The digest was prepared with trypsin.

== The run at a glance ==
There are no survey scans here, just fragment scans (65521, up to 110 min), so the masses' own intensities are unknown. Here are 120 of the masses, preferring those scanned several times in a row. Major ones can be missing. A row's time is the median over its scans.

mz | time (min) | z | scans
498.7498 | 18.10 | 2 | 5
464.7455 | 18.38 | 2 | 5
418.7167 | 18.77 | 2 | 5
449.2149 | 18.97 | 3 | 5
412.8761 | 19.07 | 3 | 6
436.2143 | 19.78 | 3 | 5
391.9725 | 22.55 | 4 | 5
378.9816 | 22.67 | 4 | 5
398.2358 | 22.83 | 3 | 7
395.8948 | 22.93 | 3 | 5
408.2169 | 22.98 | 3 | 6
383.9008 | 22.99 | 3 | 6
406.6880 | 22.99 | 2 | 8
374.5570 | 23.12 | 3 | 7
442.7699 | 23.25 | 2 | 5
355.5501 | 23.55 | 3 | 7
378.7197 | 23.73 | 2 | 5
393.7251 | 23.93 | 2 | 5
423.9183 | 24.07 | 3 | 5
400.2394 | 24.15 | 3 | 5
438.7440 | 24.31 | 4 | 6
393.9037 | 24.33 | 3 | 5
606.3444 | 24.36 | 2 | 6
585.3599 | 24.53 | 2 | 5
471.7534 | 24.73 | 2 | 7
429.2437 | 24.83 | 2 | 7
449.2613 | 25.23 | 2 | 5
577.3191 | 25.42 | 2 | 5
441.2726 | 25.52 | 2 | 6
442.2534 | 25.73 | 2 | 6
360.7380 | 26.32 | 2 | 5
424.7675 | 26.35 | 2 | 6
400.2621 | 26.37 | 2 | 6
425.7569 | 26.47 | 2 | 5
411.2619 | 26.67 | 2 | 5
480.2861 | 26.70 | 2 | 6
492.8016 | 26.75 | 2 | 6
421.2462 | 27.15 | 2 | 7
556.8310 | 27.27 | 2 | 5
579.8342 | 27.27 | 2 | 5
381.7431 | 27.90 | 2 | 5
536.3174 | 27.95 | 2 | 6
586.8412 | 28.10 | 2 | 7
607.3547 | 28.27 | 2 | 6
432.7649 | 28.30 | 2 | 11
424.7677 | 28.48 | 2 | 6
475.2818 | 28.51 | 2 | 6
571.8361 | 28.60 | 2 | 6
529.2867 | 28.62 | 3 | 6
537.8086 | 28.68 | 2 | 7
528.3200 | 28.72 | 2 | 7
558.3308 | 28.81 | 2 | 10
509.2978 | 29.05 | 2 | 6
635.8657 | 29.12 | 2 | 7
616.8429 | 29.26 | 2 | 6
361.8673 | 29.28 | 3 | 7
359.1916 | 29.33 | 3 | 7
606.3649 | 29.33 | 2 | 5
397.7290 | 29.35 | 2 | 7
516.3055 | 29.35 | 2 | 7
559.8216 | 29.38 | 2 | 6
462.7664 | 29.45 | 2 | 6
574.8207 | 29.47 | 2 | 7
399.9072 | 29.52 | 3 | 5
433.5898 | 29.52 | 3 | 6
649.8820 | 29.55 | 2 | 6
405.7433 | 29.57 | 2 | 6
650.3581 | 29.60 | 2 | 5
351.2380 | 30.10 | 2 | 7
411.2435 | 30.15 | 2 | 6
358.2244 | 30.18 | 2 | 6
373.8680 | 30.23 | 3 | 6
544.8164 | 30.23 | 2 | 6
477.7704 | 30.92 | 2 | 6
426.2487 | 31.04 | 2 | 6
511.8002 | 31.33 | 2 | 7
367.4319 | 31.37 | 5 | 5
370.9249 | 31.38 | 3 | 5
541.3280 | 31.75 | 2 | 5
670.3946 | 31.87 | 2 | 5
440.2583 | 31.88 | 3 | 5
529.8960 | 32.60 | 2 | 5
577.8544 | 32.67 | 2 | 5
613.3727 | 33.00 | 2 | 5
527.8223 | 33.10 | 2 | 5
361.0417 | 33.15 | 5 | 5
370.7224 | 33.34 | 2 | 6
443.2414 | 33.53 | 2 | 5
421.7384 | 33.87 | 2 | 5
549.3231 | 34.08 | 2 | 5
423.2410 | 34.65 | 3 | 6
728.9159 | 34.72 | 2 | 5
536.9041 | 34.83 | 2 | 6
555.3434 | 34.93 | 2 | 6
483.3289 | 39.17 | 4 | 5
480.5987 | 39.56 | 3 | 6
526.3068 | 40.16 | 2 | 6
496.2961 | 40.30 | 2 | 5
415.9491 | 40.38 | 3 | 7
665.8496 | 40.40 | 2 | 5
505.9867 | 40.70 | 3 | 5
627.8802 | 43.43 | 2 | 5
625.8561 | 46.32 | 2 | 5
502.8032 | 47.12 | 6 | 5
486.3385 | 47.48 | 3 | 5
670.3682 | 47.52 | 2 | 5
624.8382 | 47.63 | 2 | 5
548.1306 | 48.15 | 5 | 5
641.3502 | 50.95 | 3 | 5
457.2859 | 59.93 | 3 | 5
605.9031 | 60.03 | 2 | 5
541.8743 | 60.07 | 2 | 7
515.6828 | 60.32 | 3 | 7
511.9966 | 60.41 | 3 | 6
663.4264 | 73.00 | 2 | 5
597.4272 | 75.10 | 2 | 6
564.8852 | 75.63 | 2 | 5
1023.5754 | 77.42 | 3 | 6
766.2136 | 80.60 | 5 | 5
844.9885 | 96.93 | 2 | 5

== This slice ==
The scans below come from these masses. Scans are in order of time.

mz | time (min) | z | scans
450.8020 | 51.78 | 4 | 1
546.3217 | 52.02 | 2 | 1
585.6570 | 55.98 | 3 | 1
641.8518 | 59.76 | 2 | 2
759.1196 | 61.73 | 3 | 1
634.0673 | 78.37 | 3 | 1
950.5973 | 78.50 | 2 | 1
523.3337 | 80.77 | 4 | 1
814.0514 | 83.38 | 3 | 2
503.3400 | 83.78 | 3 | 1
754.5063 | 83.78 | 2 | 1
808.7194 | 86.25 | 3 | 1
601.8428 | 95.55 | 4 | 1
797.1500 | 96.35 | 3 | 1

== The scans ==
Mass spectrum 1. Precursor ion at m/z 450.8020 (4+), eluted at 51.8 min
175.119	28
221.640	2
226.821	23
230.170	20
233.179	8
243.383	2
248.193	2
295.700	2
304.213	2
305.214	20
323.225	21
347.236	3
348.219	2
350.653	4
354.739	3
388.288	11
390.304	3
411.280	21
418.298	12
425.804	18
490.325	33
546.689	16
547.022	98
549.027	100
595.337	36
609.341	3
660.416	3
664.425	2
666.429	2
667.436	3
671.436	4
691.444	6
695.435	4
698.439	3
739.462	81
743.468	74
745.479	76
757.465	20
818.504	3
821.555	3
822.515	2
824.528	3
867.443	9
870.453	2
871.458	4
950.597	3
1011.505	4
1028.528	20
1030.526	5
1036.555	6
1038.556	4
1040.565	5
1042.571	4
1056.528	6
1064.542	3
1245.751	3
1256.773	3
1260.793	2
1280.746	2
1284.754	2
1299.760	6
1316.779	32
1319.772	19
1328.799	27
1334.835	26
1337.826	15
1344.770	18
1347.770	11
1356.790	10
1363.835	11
Peak identities: [(175.119, "y1+"), (304.213, "y2++"), (354.739, "y3++"), (821.555, "y4+"), (411.280, "y4++"), (950.597, "y5+"), (418.298, "b1+"), (425.804, "b2++"), (490.325, "b3++"), (295.700, "y2-NH3++"), (691.444, "y3-NH3+"), (390.304, "a1+"), (305.214, "cleaved tag")]
Leading candidate: [TMTpro]-LK[TMTpro]ELTK[TMTpro]R 90%

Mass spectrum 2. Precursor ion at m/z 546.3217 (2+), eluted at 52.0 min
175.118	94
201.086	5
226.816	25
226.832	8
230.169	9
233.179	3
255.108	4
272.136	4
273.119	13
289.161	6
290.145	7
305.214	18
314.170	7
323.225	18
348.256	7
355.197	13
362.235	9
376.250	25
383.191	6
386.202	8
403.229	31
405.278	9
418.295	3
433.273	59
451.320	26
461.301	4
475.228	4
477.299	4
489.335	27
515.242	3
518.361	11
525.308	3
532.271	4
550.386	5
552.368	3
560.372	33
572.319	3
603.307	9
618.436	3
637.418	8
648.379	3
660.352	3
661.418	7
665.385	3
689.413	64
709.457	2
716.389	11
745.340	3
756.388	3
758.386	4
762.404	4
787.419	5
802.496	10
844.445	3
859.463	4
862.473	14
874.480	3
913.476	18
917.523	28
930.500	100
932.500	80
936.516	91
Peak identities: [(175.118, "y1+"), (290.145, "y2+"), (403.229, "y3+"), (532.271, "y4+"), (603.307, "y5+"), (716.389, "y6+"), (376.250, "b1+"), (489.335, "b2+"), (560.372, "b3+"), (689.413, "b4+"), (802.496, "b5+"), (917.523, "b6+"), (272.136, "y2-H2O+"), (273.119, "y2-NH3+"), (386.202, "y3-NH3+"), (515.242, "y4-NH3+"), (348.256, "a1+"), (661.418, "a4+"), (314.170, "int LAE"), (305.214, "cleaved tag")]
Leading candidate: [TMTpro]-ALAEIDR 99%

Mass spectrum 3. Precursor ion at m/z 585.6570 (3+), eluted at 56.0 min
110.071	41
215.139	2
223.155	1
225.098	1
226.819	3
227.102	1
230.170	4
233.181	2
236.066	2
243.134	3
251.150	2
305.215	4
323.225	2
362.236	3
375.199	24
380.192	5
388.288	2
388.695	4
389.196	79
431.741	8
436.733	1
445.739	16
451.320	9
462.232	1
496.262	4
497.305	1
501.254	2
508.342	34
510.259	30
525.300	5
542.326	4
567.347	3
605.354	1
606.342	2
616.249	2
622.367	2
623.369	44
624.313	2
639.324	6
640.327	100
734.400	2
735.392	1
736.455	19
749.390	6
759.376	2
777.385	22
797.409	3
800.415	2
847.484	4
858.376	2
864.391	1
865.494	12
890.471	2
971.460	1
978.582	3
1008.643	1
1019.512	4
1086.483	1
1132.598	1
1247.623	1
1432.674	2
Peak identities: [(451.320, "y1+"), (508.342, "y2+"), (623.369, "y3+"), (736.455, "y4+"), (865.494, "y5+"), (978.582, "y6+"), (362.236, "b1+"), (525.300, "b2+"), (640.327, "b3+"), (777.385, "b4+"), (389.196, "b4++"), (890.471, "b5+"), (445.739, "b5++"), (1019.512, "b6+"), (510.259, "b6++"), (1132.598, "b7+"), (1247.623, "b8+"), (624.313, "b8++"), (605.354, "y3-H2O+"), (606.342, "y3-NH3+"), (847.484, "y5-H2O+"), (759.376, "b4-H2O+"), (380.192, "b4-H2O++"), (436.733, "b5-H2O++"), (501.254, "b6-H2O++"), (497.305, "a2+"), (749.390, "a4+"), (215.139, "int LE-CO"), (223.155, "int HL-CO"), (243.134, "int LE"), (251.150, "int HL"), (110.071, "imm H"), (305.215, "cleaved tag")]
Leading candidate: [TMTpro]-GYDHLELN[Deamidated]GK[TMTpro] 99%

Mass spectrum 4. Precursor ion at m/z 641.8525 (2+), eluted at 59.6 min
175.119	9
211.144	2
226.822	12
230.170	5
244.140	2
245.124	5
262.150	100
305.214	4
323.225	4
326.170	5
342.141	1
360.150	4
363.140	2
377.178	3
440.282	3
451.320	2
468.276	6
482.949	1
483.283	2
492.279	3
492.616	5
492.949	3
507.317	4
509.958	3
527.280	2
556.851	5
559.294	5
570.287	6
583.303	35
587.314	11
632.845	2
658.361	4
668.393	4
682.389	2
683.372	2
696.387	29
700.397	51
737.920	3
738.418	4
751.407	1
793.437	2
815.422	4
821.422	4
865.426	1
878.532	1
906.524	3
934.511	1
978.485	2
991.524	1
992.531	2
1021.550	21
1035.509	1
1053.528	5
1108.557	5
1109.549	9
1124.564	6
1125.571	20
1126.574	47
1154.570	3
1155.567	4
Peak identities: [(175.119, "y1+"), (262.150, "y2+"), (377.178, "y3+"), (587.314, "y5+"), (700.397, "y6+"), (815.422, "y7+"), (468.276, "b1+"), (583.303, "b2+"), (696.387, "b3+"), (793.437, "b4+"), (906.524, "b5+"), (1021.550, "b6+"), (244.140, "y2-H2O+"), (245.124, "y2-NH3+"), (360.150, "y3-NH3+"), (570.287, "y5-NH3+"), (682.389, "y6-H2O+"), (683.372, "y6-NH3+"), (440.282, "a1+"), (668.393, "a3+"), (878.532, "a5+"), (632.845, "prec-H2O++"), (211.144, "int LP"), (326.170, "int DLP"), (305.214, "cleaved tag")]
Leading candidate: [TMTpro]-YDLPIDSR 99%

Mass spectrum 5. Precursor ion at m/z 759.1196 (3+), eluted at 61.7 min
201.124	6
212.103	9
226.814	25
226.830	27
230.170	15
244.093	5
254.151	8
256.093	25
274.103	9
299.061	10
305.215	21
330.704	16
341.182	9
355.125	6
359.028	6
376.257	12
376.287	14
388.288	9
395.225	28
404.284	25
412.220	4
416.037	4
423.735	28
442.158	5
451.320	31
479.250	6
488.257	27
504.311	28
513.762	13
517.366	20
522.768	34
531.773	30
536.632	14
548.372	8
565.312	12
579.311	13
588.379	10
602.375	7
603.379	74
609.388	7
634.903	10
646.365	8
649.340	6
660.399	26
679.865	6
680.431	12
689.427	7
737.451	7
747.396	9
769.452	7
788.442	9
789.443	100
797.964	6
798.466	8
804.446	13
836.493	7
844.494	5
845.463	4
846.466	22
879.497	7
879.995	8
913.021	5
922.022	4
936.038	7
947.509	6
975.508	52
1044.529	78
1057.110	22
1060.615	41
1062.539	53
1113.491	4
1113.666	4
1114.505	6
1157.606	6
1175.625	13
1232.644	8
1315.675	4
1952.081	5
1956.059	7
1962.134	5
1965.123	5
Peak identities: [(451.320, "y1+"), (588.379, "y2+"), (689.427, "y3+"), (836.493, "y4+"), (634.903, "y5++"), (769.452, "y8++"), (797.964, "y9++"), (879.497, "y10++"), (936.038, "y11++"), (404.284, "b1+"), (517.366, "b2+"), (680.431, "b3+"), (737.451, "b4+"), (789.443, "y9-NH3++"), (376.287, "a1+"), (212.103, "int GPG"), (305.215, "cleaved tag"), (798.466, "y9++ iso1"), (879.995, "y10++ iso1")]
Leading candidate: [TMTpro]-VLYGPGDK[TMTpro]FTHK[TMTpro] with an M+1 precursor 99%

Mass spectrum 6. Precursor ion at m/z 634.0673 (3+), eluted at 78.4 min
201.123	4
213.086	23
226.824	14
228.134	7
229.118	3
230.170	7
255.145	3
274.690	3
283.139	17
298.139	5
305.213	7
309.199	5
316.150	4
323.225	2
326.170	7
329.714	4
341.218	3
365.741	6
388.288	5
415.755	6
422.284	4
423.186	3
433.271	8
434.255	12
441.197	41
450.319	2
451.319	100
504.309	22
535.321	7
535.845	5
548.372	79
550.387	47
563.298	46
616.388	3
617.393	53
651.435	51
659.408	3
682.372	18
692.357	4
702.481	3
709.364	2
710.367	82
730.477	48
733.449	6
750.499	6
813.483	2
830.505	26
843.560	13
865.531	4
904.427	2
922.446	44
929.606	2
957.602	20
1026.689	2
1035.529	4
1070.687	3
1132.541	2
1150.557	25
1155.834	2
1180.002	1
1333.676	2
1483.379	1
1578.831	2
Peak identities: [(451.319, "y1+"), (548.372, "y2+"), (274.690, "y2++"), (733.449, "y4+"), (830.505, "y5+"), (415.755, "y5++"), (433.271, "b1+"), (504.309, "b2+"), (617.393, "b3+"), (730.477, "b4+"), (843.560, "b5+"), (957.602, "b6+"), (1070.687, "b7+"), (659.408, "y3-NH3+"), (813.483, "y5-NH3+"), (702.481, "a4+"), (929.606, "a6+"), (228.134, "int LN"), (283.139, "int PGQ"), (341.218, "int ILN"), (305.213, "cleaved tag")]
Leading candidate: [TMTpro]-QALILNLPGQPK[TMTpro] 99%
Likely co-fragmented peptide: [TMTpro]-EEFPDLDVTVK[TMTpro], charge 3, m/z 634.02; its peaks: y2+ 550.387, b2+ 563.298, y3+ 651.435, b3+ 710.367, y4+ 750.499, y5+ 865.531, b5+ 922.446, b6+ 1035.529, b7+ 1150.557

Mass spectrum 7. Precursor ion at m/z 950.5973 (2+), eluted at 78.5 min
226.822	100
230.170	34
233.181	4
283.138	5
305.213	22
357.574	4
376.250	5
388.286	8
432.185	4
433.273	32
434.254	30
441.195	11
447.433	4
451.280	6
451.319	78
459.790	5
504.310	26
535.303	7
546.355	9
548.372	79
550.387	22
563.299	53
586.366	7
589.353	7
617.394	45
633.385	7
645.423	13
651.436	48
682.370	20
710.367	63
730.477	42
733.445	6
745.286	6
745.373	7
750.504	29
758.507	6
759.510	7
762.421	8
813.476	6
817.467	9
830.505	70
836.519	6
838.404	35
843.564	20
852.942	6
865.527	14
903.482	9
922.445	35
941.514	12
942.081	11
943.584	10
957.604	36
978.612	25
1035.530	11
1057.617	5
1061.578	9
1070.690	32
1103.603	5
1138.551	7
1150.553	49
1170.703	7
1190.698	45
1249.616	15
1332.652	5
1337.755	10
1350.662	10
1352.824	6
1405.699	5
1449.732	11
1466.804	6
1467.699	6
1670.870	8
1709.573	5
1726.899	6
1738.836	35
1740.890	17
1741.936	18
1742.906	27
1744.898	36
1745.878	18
The same neutral mass as scan 6, in a different charge state and at about the same time. Recurring here: scan 6's b4+, b5+, b6+, b7+, y1+, y2+, y4+ and y5+.
Peak identities: [(451.319, "y1+"), (548.372, "y2+"), (733.445, "y4+"), (830.505, "y5+"), (943.584, "y6+"), (433.273, "b1+"), (504.310, "b2+"), (617.394, "b3+"), (730.477, "b4+"), (843.564, "b5+"), (957.604, "b6+"), (1070.690, "b7+"), (1352.824, "b10+"), (813.476, "y5-NH3+"), (942.081, "prec-NH3++"), (283.138, "int PGQ"), (305.213, "cleaved tag")]
Leading candidate: [TMTpro]-QALILNLPGQPK[TMTpro] 99%
Likely co-fragmented peptide: [TMTpro]-EEFPDLDVTVK[TMTpro], charge 2, m/z 950.53; its peaks: y2+ 550.387, b2+ 563.299, y3+ 651.436, b3+ 710.367, y4+ 750.504, y5+ 865.527, b5+ 922.445, y6+ 978.612, b6+ 1035.530, b7+ 1150.553, y8+ 1190.698, y9+ 1337.755, b10+ 1449.732, y10+ 1466.804

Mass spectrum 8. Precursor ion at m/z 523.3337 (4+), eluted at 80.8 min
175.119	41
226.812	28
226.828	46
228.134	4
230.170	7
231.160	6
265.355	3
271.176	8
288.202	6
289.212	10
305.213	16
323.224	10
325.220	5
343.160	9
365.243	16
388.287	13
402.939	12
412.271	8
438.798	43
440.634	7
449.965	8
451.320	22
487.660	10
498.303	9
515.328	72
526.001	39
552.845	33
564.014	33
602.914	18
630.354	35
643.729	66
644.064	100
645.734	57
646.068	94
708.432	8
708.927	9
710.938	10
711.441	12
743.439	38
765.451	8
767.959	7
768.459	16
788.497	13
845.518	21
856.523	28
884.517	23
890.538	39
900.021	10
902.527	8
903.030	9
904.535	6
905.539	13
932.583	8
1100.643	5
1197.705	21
Peak identities: [(175.119, "y1+"), (288.202, "y2+"), (515.328, "y4+"), (630.354, "y5+"), (743.439, "y6+"), (856.523, "y7+"), (1100.643, "y9+"), (1197.705, "y10+"), (231.160, "b1++"), (412.271, "b5+++"), (449.965, "b6+++"), (487.660, "b7+++"), (788.497, "b8++"), (526.001, "b8+++"), (845.518, "b9++"), (564.014, "b9+++"), (271.176, "y2-NH3+"), (498.303, "y4-NH3+"), (438.798, "b2-NH3++"), (552.845, "b4-NH3++"), (343.160, "int LDN"), (305.213, "cleaved tag")]
Leading candidate: [TMTpro]-RK[TMTpro]PMILLDNILR 99%

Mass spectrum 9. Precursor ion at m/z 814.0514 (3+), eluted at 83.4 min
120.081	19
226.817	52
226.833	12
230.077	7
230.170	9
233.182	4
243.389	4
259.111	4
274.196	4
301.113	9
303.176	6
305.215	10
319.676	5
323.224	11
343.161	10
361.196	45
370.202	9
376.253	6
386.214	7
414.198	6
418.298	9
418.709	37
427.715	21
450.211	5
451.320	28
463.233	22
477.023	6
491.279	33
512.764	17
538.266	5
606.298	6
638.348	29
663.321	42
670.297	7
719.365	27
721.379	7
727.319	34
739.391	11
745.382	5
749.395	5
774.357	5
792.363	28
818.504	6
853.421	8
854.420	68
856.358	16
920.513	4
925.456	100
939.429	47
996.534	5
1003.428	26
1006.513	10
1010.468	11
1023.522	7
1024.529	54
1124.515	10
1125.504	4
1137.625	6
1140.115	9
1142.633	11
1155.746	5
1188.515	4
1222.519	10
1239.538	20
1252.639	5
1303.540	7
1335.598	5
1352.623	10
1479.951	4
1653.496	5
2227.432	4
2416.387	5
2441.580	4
Peak identities: [(303.176, "y3+"), (450.211, "y4+"), (670.297, "y6+"), (727.319, "y7+"), (856.358, "y8+"), (1003.428, "y9+"), (1188.515, "y11+"), (1303.540, "y12+"), (376.253, "b1+"), (491.279, "b2+"), (638.348, "b3+"), (739.391, "b4+"), (854.420, "b5+"), (925.456, "b6+"), (1024.529, "b7+"), (1137.625, "b8+"), (1252.639, "b9+"), (386.214, "y4-CH4SO+"), (606.298, "y6-CH4SO+"), (663.321, "y7-CH4SO+"), (792.363, "y8-CH4SO+"), (939.429, "y9-CH4SO+"), (1010.468, "y10-CH4SO+"), (1124.515, "y11-CH4SO+"), (1239.538, "y12-CH4SO+"), (1352.623, "y13-CH4SO+"), (721.379, "b4-H2O+"), (1006.513, "b7-H2O+"), (996.534, "a7+"), (230.077, "int DN"), (301.113, "int DNA"), (343.161, "int IDN"), (414.198, "int IDNA"), (120.081, "imm F"), (305.215, "cleaved tag")]
Leading candidate: [TMTpro]-ADFTDAVIDNAFEGGYM[Oxidation]AGR 99%

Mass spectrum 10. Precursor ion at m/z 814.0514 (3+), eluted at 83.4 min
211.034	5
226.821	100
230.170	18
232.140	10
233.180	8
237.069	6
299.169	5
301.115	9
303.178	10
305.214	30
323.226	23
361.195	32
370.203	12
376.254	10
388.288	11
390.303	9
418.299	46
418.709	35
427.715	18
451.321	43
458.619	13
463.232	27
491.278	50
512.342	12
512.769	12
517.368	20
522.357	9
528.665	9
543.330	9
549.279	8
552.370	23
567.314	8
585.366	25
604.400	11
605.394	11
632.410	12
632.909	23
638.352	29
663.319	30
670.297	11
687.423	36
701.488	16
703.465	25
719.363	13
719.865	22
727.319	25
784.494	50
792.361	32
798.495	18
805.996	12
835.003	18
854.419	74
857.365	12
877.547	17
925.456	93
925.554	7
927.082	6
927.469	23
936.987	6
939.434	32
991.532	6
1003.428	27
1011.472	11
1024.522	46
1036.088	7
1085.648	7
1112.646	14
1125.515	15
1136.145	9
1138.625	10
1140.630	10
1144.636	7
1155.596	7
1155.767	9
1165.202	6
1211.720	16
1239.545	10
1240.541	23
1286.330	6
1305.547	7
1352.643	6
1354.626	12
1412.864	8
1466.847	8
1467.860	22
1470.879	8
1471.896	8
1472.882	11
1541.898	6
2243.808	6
The same precursor as scan 9 and at about the same time. Shared peaks include that scan's b3+, b5+, b6+, b7+, y3+, y6+, y7+ and y9+.
Peak identities: [(232.140, "y2+"), (303.178, "y3+"), (670.297, "y6+"), (727.319, "y7+"), (1003.428, "y9+"), (376.254, "b1+"), (491.278, "b2+"), (638.352, "b3+"), (854.419, "b5+"), (925.456, "b6+"), (1024.522, "b7+"), (549.279, "y5-CH4SO+"), (663.319, "y7-CH4SO+"), (792.361, "y8-CH4SO+"), (939.434, "y9-CH4SO+"), (1239.545, "y12-CH4SO+"), (301.115, "int DNA"), (305.214, "cleaved tag")]
Leading candidate: [TMTpro]-ADFTDAVIDNAFEGGYM[Oxidation]AGR 99%

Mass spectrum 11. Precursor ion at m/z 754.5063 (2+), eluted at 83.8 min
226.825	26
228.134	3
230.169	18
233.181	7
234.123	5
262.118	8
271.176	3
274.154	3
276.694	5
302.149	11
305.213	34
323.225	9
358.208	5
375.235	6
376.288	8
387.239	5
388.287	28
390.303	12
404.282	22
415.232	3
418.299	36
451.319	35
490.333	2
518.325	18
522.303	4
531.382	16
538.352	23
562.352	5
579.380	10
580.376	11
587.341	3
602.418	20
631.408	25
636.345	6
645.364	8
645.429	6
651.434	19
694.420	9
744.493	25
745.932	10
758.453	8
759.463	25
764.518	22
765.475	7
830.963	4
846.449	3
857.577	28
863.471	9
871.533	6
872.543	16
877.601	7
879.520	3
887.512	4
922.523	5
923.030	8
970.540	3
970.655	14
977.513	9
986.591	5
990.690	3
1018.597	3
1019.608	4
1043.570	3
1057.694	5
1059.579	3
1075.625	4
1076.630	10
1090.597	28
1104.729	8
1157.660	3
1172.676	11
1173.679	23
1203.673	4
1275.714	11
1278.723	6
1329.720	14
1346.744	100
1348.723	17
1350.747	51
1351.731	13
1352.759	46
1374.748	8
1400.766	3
Peak identities: [(451.319, "y1+"), (538.352, "y2+"), (651.434, "y3+"), (764.518, "y4+"), (877.601, "y5+"), (990.690, "y6+"), (1104.729, "y7+"), (404.282, "b1+"), (518.325, "b2+"), (631.408, "b3+"), (744.493, "b4+"), (857.577, "b5+"), (970.655, "b6+"), (1057.694, "b7+"), (376.288, "a1+"), (490.333, "a2+"), (305.213, "cleaved tag")]
Leading candidate: [TMTpro]-VNLILISK[TMTpro] 99%

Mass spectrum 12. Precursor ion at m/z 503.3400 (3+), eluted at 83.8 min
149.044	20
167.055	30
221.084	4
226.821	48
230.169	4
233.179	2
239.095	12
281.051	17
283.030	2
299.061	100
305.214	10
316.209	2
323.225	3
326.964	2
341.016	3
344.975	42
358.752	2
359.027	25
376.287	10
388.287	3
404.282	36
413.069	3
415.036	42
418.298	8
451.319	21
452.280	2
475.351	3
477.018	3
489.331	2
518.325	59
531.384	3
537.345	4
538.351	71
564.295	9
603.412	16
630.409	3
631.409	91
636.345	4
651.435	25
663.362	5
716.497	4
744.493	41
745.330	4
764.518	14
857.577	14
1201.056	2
Same neutral mass as scan 11, in a different charge state and at about the same time. The peaks in common include scan 11's b2+, b3+, b4+, b5+, y1+, y2+, y3+ and y4+.
Peak identities: [(451.319, "y1+"), (538.351, "y2+"), (651.435, "y3+"), (764.518, "y4+"), (404.282, "b1+"), (518.325, "b2+"), (631.409, "b3+"), (744.493, "b4+"), (857.577, "b5+"), (376.287, "a1+"), (603.412, "a3+"), (716.497, "a4+"), (305.214, "cleaved tag")]
Leading candidate: [TMTpro]-VNLILISK[TMTpro] 99%

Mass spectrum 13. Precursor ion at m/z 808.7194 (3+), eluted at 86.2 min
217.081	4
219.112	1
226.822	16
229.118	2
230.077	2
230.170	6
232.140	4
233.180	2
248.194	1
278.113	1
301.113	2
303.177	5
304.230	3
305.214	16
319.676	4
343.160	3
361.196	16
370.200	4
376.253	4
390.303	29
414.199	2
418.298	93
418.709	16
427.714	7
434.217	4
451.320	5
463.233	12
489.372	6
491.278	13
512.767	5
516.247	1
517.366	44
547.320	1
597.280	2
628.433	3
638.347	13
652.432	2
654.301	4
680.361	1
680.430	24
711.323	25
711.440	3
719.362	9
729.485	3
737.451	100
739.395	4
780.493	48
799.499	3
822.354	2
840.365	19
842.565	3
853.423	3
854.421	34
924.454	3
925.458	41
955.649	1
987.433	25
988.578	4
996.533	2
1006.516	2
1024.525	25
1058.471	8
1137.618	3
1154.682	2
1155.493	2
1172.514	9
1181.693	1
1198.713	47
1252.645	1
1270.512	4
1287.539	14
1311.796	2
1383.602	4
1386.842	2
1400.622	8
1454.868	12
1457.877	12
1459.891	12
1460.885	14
Relative to scan 9, the neutral mass is about 16.00 Da lighter. The peaks in common include that scan's b3+, b4+, b5+, b6+, b7+, b8+, b9+ and y3+. Moved by the same mass: scan 9's y4+ to 434.217, y6+ to 654.301, y7+ to 711.323, y8+ to 840.365, y9+ to 987.433.
Peak identities: [(232.140, "y2+"), (303.177, "y3+"), (434.217, "y4+"), (597.280, "y5+"), (654.301, "y6+"), (711.323, "y7+"), (840.365, "y8+"), (987.433, "y9+"), (1058.471, "y10+"), (1172.514, "y11+"), (1287.539, "y12+"), (1400.622, "y13+"), (376.253, "b1+"), (491.278, "b2+"), (638.347, "b3+"), (739.395, "b4+"), (854.421, "b5+"), (925.458, "b6+"), (1024.525, "b7+"), (1137.618, "b8+"), (1252.645, "b9+"), (822.354, "y8-H2O+"), (1155.493, "y11-NH3+"), (1270.512, "y12-NH3+"), (1383.602, "y13-NH3+"), (1006.516, "b7-H2O+"), (996.533, "a7+"), (278.113, "int GGY"), (301.113, "int DNA"), (343.160, "int IDN"), (414.199, "int IDNA"), (305.214, "cleaved tag")]
Leading candidate: [TMTpro]-ADFTDAVIDNAFEGGYMAGR 99%

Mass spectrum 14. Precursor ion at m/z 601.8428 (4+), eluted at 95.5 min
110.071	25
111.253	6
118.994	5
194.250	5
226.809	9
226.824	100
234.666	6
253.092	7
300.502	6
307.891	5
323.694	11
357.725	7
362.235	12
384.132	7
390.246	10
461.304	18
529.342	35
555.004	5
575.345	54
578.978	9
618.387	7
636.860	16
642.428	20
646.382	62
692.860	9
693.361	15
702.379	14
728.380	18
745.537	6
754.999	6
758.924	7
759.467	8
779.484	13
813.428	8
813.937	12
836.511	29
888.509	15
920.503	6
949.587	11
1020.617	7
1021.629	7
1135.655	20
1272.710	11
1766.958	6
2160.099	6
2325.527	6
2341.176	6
Peak identities: [(529.342, "y4+"), (642.428, "y5+"), (779.484, "y6+"), (390.246, "y6++"), (836.511, "y7+"), (949.587, "y8+"), (1020.617, "y9+"), (1135.655, "y10+"), (1272.710, "y11+"), (636.860, "y11++"), (702.379, "y12++"), (758.924, "y13++"), (362.235, "b1+"), (461.304, "b2+"), (575.345, "b3+"), (646.382, "b4+"), (759.467, "b5+"), (888.509, "b6+"), (692.860, "b10++"), (728.380, "b11++"), (813.428, "b13++"), (618.387, "a4+"), (253.092, "int HD"), (384.132, "int MHD"), (110.071, "imm H"), (693.361, "b10++ iso1"), (813.937, "b13++ iso1"), (1021.629, "y9+ iso1")]
Leading candidate: [TMTpro]-GVNAIELMHDAIGHILQLR 99%

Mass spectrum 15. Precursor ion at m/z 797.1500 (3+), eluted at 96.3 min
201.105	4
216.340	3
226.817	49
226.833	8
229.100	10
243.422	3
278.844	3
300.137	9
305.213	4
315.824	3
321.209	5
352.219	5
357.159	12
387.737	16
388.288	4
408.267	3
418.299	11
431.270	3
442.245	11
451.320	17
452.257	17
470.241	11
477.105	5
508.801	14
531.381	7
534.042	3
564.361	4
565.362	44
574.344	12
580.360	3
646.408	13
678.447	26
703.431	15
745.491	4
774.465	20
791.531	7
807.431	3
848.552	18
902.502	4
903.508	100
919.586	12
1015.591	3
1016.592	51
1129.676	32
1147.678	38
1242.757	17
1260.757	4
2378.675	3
Peak identities: [(451.320, "y1+"), (565.362, "y2+"), (678.447, "y3+"), (791.531, "y4+"), (848.552, "y5+"), (919.586, "y6+"), (1147.678, "y8+"), (574.344, "y8++"), (1260.757, "y9+"), (418.299, "b1+"), (531.381, "b2+"), (646.408, "b3+"), (703.431, "b4+"), (774.465, "b5+"), (903.508, "b6+"), (1016.592, "b7+"), (1129.676, "b8+"), (1242.757, "b9+"), (201.105, "int PM-CO"), (229.100, "int PM"), (300.137, "int PMA"), (357.159, "int PMAG"), (470.241, "int PMAGL"), (305.213, "cleaved tag")]
Leading candidate: [TMTpro]-IIDGAELLIPMAGLINK[TMTpro] 99%

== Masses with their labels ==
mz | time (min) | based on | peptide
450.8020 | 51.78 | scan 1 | [TMTpro]-LK[TMTpro]ELTK[TMTpro]R
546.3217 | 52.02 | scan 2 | [TMTpro]-ALAEIDR
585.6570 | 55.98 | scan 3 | [TMTpro]-GYDHLELN[Deamidated]GK[TMTpro]
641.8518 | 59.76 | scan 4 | [TMTpro]-YDLPIDSR
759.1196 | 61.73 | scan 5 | [TMTpro]-VLYGPGDK[TMTpro]FTHK[TMTpro] with an M+1 precursor
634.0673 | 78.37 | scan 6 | [TMTpro]-QALILNLPGQPK[TMTpro]
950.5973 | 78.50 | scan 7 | [TMTpro]-QALILNLPGQPK[TMTpro]
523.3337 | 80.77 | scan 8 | [TMTpro]-RK[TMTpro]PMILLDNILR
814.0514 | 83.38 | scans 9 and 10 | [TMTpro]-ADFTDAVIDNAFEGGYM[Oxidation]AGR
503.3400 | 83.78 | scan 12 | [TMTpro]-VNLILISK[TMTpro]
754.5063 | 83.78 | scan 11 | [TMTpro]-VNLILISK[TMTpro]
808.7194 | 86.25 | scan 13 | [TMTpro]-ADFTDAVIDNAFEGGYMAGR
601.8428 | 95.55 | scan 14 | [TMTpro]-GVNAIELMHDAIGHILQLR
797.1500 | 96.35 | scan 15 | [TMTpro]-IIDGAELLIPMAGLINK[TMTpro]